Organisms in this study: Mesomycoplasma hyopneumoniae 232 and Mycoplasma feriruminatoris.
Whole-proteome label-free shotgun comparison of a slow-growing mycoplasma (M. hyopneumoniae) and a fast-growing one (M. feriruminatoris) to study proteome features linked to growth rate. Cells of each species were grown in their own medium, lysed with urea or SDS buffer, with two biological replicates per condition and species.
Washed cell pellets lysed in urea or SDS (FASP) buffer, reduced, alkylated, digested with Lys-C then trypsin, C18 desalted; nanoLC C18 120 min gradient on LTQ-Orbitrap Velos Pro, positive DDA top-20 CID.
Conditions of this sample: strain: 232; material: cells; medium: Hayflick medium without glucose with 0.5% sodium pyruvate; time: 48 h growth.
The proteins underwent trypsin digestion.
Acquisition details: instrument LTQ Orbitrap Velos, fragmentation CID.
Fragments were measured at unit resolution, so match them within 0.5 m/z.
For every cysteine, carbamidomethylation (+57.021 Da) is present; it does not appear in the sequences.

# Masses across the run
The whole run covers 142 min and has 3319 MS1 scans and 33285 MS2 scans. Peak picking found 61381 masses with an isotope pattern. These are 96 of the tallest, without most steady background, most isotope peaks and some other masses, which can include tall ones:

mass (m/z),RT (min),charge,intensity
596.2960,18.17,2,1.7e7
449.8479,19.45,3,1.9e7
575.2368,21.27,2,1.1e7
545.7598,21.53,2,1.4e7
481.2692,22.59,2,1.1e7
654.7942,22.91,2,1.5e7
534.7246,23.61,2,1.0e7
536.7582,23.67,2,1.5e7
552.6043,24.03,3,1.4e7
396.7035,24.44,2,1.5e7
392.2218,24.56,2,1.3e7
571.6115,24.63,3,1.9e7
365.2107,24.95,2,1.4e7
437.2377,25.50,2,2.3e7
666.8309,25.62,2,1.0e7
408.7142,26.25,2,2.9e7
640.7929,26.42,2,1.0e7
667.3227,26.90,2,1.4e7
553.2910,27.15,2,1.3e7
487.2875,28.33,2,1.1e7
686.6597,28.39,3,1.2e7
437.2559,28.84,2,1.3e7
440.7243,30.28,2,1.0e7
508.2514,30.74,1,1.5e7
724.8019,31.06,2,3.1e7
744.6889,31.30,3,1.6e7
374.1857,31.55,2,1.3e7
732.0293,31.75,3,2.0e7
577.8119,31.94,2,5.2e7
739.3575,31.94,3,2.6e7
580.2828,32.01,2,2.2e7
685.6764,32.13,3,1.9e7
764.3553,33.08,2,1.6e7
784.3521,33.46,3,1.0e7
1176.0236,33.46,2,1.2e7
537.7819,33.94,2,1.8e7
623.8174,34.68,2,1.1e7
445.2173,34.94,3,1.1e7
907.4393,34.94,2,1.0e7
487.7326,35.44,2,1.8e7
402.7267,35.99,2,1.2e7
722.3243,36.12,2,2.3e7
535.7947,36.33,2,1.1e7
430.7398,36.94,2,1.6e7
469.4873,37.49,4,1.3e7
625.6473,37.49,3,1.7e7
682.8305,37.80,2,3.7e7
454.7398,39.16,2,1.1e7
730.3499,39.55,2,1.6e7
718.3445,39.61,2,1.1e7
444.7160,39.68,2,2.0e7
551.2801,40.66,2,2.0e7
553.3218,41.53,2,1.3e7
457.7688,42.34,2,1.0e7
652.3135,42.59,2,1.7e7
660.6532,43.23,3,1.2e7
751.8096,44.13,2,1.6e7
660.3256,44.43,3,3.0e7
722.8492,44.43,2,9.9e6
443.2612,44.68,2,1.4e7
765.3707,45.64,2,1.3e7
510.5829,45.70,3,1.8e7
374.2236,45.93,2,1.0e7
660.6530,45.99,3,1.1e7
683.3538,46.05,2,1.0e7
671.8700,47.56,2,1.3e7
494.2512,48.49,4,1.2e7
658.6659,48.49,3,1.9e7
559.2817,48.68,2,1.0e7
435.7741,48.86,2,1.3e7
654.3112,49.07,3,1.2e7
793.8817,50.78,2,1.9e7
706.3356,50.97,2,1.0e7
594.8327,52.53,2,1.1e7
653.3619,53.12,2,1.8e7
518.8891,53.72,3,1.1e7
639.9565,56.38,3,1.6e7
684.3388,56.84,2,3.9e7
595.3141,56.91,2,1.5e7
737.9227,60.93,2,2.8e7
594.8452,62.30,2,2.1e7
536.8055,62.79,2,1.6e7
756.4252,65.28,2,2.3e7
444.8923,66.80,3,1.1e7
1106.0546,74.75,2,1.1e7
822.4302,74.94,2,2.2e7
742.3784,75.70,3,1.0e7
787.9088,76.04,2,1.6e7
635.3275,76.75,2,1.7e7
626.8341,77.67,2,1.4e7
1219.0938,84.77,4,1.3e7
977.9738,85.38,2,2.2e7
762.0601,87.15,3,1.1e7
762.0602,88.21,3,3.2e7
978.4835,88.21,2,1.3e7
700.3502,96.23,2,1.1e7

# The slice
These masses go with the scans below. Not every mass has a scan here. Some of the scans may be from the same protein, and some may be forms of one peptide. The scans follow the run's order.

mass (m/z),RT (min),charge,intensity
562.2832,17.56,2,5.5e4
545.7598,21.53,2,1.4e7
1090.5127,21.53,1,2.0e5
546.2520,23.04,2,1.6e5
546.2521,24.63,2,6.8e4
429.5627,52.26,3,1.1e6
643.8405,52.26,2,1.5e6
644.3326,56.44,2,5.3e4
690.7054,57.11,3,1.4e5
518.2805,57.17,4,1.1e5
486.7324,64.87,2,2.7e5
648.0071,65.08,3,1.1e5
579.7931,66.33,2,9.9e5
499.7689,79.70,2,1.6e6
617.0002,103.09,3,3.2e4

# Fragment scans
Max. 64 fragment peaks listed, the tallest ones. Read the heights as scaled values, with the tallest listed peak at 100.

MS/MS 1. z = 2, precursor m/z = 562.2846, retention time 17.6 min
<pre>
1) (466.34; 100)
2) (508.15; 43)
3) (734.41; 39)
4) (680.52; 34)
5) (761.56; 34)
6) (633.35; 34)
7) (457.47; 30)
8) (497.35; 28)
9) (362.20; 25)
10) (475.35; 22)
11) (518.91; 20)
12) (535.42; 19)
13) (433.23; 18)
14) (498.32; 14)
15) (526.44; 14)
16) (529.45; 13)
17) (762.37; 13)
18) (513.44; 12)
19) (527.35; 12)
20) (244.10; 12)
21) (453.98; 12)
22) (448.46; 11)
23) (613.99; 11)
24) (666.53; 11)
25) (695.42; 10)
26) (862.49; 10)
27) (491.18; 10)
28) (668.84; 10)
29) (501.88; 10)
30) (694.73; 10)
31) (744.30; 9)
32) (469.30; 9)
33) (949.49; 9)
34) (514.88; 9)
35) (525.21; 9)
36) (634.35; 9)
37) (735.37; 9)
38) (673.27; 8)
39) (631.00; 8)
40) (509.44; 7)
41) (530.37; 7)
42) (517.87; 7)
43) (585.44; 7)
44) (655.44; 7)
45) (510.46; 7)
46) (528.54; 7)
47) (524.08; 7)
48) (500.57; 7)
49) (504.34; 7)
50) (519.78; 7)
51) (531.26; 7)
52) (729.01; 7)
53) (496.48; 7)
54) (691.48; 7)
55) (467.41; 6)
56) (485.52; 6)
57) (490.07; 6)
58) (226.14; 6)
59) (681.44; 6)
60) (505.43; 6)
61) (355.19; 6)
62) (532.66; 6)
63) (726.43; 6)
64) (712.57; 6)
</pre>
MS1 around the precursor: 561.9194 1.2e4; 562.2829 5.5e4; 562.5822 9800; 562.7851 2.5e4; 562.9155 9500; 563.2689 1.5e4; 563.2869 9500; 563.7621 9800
Labelled peaks: 244.10 = b_3-H2O+, 362.20 = y_3+, 433.23 = y_4+, 466.34 = y_9-H2O++, 475.35 = y_9++, 491.18 = b_5+, 518.91 = y_10++, 633.35 = y_6+, 634.35 = y_6+ isotope, 673.27 = b_7-H2O+, 734.41 = y_7+, 735.37 = y_7+ isotope, 744.30 = b_8-H2O+, 862.49 = y_8+, 949.49 = y_9+
ID: SSSQTSLASQK
Est. probability: 99%

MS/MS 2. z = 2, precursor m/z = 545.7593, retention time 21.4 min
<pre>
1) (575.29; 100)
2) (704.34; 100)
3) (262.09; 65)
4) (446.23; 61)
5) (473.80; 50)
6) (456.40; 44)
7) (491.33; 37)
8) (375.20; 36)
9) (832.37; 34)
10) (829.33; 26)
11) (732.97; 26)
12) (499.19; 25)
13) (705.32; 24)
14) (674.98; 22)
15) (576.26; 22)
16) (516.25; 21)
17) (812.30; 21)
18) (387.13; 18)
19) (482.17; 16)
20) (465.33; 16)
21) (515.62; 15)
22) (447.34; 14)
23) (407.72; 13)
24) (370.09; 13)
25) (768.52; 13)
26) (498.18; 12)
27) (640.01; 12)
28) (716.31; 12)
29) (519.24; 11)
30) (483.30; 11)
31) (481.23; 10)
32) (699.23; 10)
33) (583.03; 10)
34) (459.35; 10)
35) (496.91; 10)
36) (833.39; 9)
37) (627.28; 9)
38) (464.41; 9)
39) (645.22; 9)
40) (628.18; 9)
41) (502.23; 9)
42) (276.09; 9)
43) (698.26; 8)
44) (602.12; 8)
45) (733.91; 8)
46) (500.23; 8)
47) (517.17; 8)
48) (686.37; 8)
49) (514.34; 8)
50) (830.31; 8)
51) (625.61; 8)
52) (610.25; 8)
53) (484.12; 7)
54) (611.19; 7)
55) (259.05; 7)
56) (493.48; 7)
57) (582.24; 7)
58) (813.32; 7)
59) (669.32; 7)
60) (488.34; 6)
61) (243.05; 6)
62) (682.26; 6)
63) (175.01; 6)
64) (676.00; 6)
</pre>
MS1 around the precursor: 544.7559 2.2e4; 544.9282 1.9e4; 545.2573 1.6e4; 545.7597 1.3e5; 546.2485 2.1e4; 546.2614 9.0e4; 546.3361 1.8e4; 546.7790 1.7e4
Labelled peaks: 175.01 = y_1+, 259.05 = b_3+, 262.09 = y_2+, 370.09 = b_4-NH3+, 375.20 = y_3+, 387.13 = b_4+, 446.23 = y_4+, 447.34 = y_4+ isotope, 473.80 = y_8++, 498.18 = b_5-H2O+, 499.19 = b_5-NH3+, 500.23 = b_5-NH3+ isotope, 502.23 = y_9++, 516.25 = b_5+, 517.17 = b_5+ isotope, 575.29 = y_5+, 576.26 = y_5+ isotope, 627.28 = b_6-H2O+, 645.22 = b_6+, 698.26 = b_7-H2O+, 699.23 = b_7-NH3+, 704.34 = y_6+, 705.32 = y_6+ isotope, 716.31 = b_7+, 812.30 = b_8-NH3+, 813.32 = b_8-NH3+ isotope, 829.33 = b_8+, 830.31 = b_8+ isotope, 832.37 = y_7+, 833.39 = y_7+ isotope
ID: SGNQEEAISR
Est. probability: 99%

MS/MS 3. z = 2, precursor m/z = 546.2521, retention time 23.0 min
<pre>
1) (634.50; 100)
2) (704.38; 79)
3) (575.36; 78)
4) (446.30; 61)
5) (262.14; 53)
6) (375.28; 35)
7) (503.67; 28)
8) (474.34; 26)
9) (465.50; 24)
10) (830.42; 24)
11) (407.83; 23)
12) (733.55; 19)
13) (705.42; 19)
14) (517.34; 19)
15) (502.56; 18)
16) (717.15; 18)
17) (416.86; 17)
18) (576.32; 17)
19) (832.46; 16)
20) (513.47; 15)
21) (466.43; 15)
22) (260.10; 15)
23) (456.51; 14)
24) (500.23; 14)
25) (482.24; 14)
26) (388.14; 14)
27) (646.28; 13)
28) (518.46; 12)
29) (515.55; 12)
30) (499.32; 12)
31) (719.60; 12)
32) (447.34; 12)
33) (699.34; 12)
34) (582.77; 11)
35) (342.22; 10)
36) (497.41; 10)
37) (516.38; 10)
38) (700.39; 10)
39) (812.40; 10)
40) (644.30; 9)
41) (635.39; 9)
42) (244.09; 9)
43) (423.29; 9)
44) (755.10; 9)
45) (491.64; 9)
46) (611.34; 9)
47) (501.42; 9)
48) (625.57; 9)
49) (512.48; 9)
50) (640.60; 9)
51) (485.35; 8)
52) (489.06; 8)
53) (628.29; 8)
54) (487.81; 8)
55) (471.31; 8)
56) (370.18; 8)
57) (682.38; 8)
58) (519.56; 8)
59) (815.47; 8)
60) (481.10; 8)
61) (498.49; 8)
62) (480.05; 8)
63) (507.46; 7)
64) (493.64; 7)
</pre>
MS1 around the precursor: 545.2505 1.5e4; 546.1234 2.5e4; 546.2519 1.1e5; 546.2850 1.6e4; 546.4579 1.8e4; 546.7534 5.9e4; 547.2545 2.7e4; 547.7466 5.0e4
Against scan 2, this peptide measures about 0.99 Da heavier. The peaks in common include that scan's y_2+, y_3+, y_4+, y_5+, y_6+ and y_7+.
Labelled peaks: 260.10 = b_3+, 262.14 = y_2+, 370.18 = b_4-H2O+, 375.28 = y_3+, 388.14 = b_4+, 416.86 = y_7++, 446.30 = y_4+, 447.34 = y_4+ isotope, 474.34 = y_8++, 500.23 = b_5-NH3+, 575.36 = y_5+, 576.32 = y_5+ isotope, 628.29 = b_6-H2O+, 646.28 = b_6+, 699.34 = b_7-H2O+, 704.38 = y_6+, 705.42 = y_6+ isotope, 812.40 = b_8-H2O+, 815.47 = y_7-NH3+, 830.42 = b_8+, 832.46 = y_7+
ID: SGN[Deamidated]QEEAISR
Est. probability: 98%

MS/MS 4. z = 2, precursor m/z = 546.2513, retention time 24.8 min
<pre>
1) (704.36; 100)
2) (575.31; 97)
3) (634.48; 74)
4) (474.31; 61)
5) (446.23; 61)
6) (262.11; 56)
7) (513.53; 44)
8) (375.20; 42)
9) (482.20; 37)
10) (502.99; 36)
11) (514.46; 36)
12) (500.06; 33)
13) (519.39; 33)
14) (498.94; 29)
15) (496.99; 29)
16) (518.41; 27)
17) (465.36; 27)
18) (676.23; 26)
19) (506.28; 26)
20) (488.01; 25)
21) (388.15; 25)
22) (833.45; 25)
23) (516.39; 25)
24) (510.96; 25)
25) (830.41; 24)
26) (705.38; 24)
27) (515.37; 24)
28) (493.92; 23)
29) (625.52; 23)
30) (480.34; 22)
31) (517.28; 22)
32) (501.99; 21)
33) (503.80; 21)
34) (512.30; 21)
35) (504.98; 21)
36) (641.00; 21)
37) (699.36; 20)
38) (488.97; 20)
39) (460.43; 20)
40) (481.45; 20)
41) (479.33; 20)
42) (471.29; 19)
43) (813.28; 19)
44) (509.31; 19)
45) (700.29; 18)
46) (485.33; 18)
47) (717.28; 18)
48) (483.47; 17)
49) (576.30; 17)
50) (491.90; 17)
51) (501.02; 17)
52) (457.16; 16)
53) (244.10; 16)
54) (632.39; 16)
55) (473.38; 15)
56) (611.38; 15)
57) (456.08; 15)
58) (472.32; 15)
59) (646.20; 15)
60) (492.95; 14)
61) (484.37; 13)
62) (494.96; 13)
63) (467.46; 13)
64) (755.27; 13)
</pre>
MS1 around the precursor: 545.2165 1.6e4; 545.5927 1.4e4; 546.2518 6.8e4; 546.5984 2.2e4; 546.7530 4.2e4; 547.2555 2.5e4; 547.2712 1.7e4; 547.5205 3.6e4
The same precursor as scan 3, but 2 min later. A modification may sit on another residue here, which would move the fragments between the two sites. The peaks in common include scan 3's b_6+, b_8+, y_2+, y_3+, y_4+, y_5+, y_6+ and y_8++.
Labelled peaks: 244.10 = y_2-H2O+, 262.11 = y_2+, 375.20 = y_3+, 388.15 = b_4+, 446.23 = y_4+, 474.31 = y_8++, 502.99 = y_9++, 575.31 = y_5+, 576.30 = y_5+ isotope, 646.20 = b_6+, 704.36 = y_6+, 705.38 = y_6+ isotope, 717.28 = b_7+, 813.28 = b_8-NH3+, 830.41 = b_8+, 833.45 = y_7+
ID: SGNQ[Deamidated]EEAISR
Est. probability: 65%
Also possible: SGN[Deamidated]QEEAISR (prob. 35%)
These differ only in where the modification sits.

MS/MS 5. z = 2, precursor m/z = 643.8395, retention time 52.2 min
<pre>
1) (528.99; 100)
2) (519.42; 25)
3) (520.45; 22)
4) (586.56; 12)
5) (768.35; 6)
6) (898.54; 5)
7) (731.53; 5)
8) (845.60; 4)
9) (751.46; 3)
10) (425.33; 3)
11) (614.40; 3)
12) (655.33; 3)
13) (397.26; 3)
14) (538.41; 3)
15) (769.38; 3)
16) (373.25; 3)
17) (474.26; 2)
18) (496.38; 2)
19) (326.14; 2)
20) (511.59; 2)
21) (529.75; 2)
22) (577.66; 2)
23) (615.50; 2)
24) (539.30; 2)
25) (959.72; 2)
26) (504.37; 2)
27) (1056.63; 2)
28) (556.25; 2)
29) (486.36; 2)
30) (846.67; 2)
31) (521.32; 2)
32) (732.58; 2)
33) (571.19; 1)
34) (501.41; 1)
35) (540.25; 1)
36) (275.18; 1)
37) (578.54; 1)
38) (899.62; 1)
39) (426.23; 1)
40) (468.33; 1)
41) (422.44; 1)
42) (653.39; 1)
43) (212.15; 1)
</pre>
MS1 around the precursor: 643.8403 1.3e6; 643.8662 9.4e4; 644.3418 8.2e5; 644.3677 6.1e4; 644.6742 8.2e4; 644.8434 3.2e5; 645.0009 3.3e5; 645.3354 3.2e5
Labelled peaks: 425.33 = b_4-NH3+, 426.23 = b_4-NH3+ isotope, 519.42 = y_4+, 528.99 = y_9++, 556.25 = b_5+, 586.56 = y_10++, 614.40 = y_5-H2O+, 655.33 = b_6+, 731.53 = y_6+, 732.58 = y_6+ isotope, 751.46 = b_7-NH3+, 768.35 = b_7+, 769.38 = b_7+ isotope, 845.60 = y_7+, 846.67 = y_7+ isotope
ID: DDPNNVLPFKK
Est. probability: 99%

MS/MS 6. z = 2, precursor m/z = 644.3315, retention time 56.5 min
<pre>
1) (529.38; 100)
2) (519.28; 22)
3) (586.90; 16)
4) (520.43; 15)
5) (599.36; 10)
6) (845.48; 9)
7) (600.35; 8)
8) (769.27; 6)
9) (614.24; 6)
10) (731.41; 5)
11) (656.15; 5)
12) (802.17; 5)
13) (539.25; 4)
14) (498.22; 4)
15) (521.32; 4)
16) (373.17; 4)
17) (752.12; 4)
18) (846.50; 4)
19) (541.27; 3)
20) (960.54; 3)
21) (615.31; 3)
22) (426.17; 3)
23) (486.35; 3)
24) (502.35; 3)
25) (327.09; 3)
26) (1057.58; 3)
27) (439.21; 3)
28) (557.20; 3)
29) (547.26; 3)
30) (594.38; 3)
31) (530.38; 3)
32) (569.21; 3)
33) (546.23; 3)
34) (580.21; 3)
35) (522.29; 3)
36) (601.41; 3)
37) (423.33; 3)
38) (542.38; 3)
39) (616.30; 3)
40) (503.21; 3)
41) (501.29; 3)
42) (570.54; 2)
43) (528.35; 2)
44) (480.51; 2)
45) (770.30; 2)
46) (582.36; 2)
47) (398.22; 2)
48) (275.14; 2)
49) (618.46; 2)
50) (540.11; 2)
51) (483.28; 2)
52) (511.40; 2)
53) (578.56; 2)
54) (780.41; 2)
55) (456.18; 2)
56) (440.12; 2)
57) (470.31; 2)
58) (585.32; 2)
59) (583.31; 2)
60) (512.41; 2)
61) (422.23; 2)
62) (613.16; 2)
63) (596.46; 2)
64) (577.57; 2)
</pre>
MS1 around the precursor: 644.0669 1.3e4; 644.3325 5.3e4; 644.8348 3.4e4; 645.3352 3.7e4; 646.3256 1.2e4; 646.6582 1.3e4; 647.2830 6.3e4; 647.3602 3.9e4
Relative to scan 5, the neutral mass is about 0.98 Da heavier. Recurring here: that scan's y_4+, y_6+, y_7+, y_9++ and y_10++.
Labelled peaks: 275.14 = y_2+, 422.23 = y_3+, 426.17 = b_4-NH3+, 501.29 = y_4-H2O+, 502.35 = y_4-NH3+, 519.28 = y_4+, 529.38 = y_9++, 557.20 = b_5+, 586.90 = y_10++, 656.15 = b_6+, 731.41 = y_6+, 769.27 = b_7+, 770.30 = b_7+ isotope, 845.48 = y_7+, 846.50 = y_7+ isotope, 960.54 = y_8+, 1057.58 = y_9+
ID: DDPN[Deamidated]NVLPFKK
Est. probability: 80%
Also possible: DDPNN[Deamidated]VLPFKK (prob. 20%)
These differ only in where the modification sits.

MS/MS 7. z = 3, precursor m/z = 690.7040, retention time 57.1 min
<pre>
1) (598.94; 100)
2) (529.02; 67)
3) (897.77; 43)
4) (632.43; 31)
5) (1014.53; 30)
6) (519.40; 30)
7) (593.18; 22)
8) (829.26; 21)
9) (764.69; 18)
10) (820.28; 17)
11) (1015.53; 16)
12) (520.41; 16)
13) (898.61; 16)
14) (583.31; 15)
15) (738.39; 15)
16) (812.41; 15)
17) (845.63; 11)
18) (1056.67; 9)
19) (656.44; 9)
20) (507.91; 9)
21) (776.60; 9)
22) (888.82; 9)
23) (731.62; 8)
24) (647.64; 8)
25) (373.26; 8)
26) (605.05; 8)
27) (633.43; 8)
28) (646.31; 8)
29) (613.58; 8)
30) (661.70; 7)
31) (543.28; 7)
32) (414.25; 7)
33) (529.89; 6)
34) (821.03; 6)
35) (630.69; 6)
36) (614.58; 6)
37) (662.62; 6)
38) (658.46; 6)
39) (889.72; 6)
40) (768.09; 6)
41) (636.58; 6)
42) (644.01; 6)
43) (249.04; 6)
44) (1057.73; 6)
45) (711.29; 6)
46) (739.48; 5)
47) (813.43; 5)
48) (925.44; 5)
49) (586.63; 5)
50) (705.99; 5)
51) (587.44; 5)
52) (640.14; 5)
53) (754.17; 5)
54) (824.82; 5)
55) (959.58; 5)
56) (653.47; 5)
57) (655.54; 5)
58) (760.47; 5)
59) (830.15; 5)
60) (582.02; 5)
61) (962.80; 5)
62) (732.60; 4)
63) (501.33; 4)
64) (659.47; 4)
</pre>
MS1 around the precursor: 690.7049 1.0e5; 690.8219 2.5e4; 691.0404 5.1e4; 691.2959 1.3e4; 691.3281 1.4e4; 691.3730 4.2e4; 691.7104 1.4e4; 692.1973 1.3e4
Compared with scan 5, this peptide measures about 783.43 Da heavier. The peaks in common include that scan's y_4+, y_6+, y_7+, y_9++ and y_10++.
Labelled peaks: 414.25 = b_3+, 507.91 = b_8++, 519.40 = y_4+, 529.02 = y_9++, 543.28 = b_4+, 586.63 = y_10++, 598.94 = y_15+++, 613.58 = b_10++, 632.43 = y_5+, 633.43 = y_5+ isotope, 644.01 = y_11++, 656.44 = b_5+, 731.62 = y_6+, 732.60 = y_6+ isotope, 764.69 = y_13++, 776.60 = b_13++, 829.26 = y_14++, 845.63 = y_7+, 897.77 = y_15++, 959.58 = y_8+, 962.80 = b_16++, 1014.53 = b_8+, 1015.53 = b_8+ isotope, 1056.67 = y_9+, 1057.73 = y_9+ isotope
ID: YIHELKDDPNNVLPFKK
Est. probability: 99%

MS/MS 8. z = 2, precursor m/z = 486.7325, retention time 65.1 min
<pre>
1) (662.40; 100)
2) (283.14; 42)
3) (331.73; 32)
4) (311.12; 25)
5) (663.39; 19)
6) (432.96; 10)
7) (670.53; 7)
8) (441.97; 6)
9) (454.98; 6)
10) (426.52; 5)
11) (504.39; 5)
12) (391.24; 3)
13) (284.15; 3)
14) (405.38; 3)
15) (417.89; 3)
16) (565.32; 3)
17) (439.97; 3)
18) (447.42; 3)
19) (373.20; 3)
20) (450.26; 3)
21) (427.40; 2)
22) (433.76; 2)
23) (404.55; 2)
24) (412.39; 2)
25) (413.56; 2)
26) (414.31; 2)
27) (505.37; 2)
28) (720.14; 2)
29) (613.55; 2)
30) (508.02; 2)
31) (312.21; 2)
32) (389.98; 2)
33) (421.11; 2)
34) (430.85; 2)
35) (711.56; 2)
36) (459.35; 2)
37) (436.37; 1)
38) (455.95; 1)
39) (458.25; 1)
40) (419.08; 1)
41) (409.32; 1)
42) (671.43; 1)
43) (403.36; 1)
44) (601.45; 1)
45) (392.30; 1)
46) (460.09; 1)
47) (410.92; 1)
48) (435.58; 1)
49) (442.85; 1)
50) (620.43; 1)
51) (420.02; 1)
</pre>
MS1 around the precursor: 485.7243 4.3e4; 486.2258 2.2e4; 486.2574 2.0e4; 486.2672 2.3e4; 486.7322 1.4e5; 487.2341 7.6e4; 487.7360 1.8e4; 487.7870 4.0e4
Labelled peaks: 283.14 = a_2+, 311.12 = b_2+, 331.73 = y_5++, 405.38 = y_6++, 450.26 = y_3+, 565.32 = y_4+, 662.40 = y_5+, 663.39 = y_5+ isotope
ID: YFPDFQR
Est. probability: 75%
Also possible: anything else (prob. 25%)

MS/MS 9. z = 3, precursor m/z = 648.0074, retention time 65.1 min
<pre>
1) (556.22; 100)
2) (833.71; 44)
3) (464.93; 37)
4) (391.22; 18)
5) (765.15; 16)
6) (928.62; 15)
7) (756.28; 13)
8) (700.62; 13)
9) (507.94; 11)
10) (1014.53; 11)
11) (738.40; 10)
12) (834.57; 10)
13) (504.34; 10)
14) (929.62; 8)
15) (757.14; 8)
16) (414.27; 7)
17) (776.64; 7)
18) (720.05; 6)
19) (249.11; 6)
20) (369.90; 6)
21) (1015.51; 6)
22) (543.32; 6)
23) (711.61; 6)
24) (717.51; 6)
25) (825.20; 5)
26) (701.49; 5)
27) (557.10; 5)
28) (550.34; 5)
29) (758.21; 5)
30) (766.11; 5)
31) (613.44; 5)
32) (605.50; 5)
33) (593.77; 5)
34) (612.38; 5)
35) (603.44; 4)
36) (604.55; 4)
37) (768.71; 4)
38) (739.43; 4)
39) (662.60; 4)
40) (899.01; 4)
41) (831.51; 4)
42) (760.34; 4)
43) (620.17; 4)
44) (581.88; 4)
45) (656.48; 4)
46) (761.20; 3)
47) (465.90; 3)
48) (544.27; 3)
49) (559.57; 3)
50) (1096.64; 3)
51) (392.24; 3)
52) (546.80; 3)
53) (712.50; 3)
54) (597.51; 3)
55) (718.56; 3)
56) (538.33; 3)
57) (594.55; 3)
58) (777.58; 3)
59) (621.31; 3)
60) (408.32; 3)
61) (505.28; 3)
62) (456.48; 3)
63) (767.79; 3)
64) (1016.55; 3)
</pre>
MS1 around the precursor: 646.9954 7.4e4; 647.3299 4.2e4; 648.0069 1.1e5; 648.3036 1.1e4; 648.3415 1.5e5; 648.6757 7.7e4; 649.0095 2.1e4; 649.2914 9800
Against scan 7, this peptide measures about 128.09 Da lighter. Shared peaks include scan 7's b_3+, b_4+, b_5+, b_8+, b_8++, b_10++ and b_13++. Shifted by that mass: scan 7's y_4+ to 391.22 (y_3+ here), y_5+ to 504.34 (y_4+ here), y_6+ to 603.44 (y_5+ here), y_7+ to 717.51 (y_6+ here), y_8+ to 831.51 (y_7+ here).
Labelled peaks: 391.22 = y_3+, 392.24 = y_3+ isotope, 414.27 = b_3+, 464.93 = y_8++, 504.34 = y_4+, 505.28 = y_4+ isotope, 507.94 = b_8++, 543.32 = b_4+, 556.22 = b_9++ or y_14+++, 603.44 = y_5+, 613.44 = b_10++, 656.48 = b_5+, 700.62 = y_12++, 717.51 = y_6+, 718.56 = y_6+ isotope, 720.05 = b_12++, 756.28 = y_13-H2O++ or y_13-NH3++, 765.15 = y_13++, 776.64 = b_13++, 831.51 = y_7+, 833.71 = y_14++, 928.62 = y_8+, 929.62 = y_8+ isotope, 1014.53 = b_8+, 1015.51 = b_8+ isotope
ID: YIHELKDDPNNVLPFK
Est. probability: 99%

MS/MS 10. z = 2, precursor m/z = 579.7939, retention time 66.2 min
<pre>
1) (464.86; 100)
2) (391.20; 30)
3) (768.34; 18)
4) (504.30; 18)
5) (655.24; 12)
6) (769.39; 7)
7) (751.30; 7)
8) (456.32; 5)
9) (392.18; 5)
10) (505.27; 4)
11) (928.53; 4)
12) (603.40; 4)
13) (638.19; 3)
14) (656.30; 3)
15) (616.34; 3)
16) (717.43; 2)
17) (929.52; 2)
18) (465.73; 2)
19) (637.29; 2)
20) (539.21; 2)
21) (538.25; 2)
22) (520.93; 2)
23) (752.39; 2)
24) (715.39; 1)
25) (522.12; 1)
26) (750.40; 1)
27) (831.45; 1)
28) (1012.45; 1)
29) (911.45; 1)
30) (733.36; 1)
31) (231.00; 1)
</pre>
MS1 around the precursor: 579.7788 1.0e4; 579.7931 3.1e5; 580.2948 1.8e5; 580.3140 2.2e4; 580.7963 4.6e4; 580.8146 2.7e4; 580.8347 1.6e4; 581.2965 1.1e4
Against scan 5, this peptide measures about 128.09 Da lighter. The peaks in common include that scan's b_6+ and b_7+. Shifted by that mass, divided by the ion's charge: that scan's y_4+ to 391.20 (y_3+ here), y_6+ to 603.40 (y_5+ here), y_7+ to 717.43 (y_6+ here), y_9++ to 464.86 (y_8++ here).
Labelled peaks: 391.20 = y_3+, 392.18 = y_3+ isotope, 464.86 = y_8++, 504.30 = y_4+, 505.27 = y_4+ isotope, 539.21 = b_5-NH3+, 603.40 = y_5+, 637.29 = b_6-H2O+, 638.19 = b_6-NH3+, 655.24 = b_6+, 656.30 = b_6+ isotope, 717.43 = y_6+, 751.30 = b_7-NH3+, 752.39 = b_7-NH3+ isotope, 768.34 = b_7+, 769.39 = b_7+ isotope, 928.53 = y_8+, 929.52 = y_8+ isotope, 1012.45 = b_9+
ID: DDPNNVLPFK
Est. probability: 99%

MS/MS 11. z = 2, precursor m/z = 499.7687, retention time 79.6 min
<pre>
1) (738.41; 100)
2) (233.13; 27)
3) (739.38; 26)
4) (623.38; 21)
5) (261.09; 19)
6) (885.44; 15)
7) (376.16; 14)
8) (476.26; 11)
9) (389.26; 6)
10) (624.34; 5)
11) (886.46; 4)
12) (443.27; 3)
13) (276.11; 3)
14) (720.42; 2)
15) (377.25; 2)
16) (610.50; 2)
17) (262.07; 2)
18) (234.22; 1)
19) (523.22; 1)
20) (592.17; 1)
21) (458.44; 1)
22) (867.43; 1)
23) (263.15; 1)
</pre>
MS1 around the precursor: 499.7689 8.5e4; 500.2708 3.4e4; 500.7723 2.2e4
Labelled peaks: 233.13 = a_2+, 261.09 = b_2+, 276.11 = y_2+, 376.16 = b_3+, 377.25 = b_3+ isotope, 389.26 = y_3+, 443.27 = y_7++, 476.26 = y_4+, 523.22 = b_4+, 623.38 = y_5+, 624.34 = y_5+ isotope, 720.42 = y_6-H2O+, 738.41 = y_6+, 739.38 = y_6+ isotope, 867.43 = y_7-H2O+, 885.44 = y_7+, 886.46 = y_7+ isotope
ID: IFDFSITR
Est. probability: 99%

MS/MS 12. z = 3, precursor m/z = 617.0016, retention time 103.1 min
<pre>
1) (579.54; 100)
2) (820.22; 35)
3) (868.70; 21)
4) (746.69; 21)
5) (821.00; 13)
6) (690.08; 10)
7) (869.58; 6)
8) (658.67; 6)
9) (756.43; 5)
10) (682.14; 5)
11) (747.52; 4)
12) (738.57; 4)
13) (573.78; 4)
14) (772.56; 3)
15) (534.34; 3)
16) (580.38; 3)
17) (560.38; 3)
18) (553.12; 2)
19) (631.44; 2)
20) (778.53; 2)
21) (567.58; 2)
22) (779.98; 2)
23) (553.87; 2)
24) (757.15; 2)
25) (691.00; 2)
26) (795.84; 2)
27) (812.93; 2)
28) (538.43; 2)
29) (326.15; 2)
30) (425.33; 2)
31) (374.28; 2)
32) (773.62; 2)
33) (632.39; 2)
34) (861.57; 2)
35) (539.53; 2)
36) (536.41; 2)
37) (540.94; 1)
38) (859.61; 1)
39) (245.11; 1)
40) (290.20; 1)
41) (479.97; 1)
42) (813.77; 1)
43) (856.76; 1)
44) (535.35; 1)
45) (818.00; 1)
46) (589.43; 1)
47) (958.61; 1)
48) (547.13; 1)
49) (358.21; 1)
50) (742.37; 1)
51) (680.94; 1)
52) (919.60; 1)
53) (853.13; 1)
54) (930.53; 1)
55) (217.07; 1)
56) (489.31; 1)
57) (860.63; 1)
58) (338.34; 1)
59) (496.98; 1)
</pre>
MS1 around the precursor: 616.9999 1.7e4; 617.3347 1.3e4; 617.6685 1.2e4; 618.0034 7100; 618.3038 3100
Labelled peaks: 560.38 = y_5+, 579.54 = y_15+++, 631.44 = y_6+, 690.08 = y_12++, 738.57 = b_13++, 746.69 = y_13++, 778.53 = y_7+, 820.22 = y_14++, 868.70 = y_15++
ID: IPFLTRVEDFAADINK
Est. probability: 99%

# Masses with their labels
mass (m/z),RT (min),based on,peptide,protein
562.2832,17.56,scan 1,SSSQTSLASQK,p146
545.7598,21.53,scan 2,SGNQEEAISR,p146
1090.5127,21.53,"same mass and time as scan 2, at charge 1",SGNQEEAISR,p146
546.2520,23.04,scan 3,SGN[Deamidated]QEEAISR,p146
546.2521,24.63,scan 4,SGNQ[Deamidated]EEAISR (site uncertain),p146
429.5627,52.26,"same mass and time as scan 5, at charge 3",DDPNNVLPFKK,p146
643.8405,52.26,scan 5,DDPNNVLPFKK,p146
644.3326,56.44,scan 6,DDPN[Deamidated]NVLPFKK (site uncertain),p146
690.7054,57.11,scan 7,YIHELKDDPNNVLPFKK,p146
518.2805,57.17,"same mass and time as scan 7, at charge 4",YIHELKDDPNNVLPFKK,p146
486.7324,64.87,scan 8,YFPDFQR (uncertain),"p146, if the peptide is right"
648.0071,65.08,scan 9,YIHELKDDPNNVLPFK,p146
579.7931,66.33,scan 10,DDPNNVLPFK,p146
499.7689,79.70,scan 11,IFDFSITR,p146
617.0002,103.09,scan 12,IPFLTRVEDFAADINK,p146

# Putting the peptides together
- Scans 1, 2, 3, 4, 5, 6, 7, 9, 10, 11 and 12: 8 peptides of P146 adhesin like-protein, p97 paralog (p146, Q5ZZM3, Mesomycoplasma hyopneumoniae). These scans cover residues 194-230, 241-257 and 260-267 of its 1317 residues. Scan 8 may belong here too.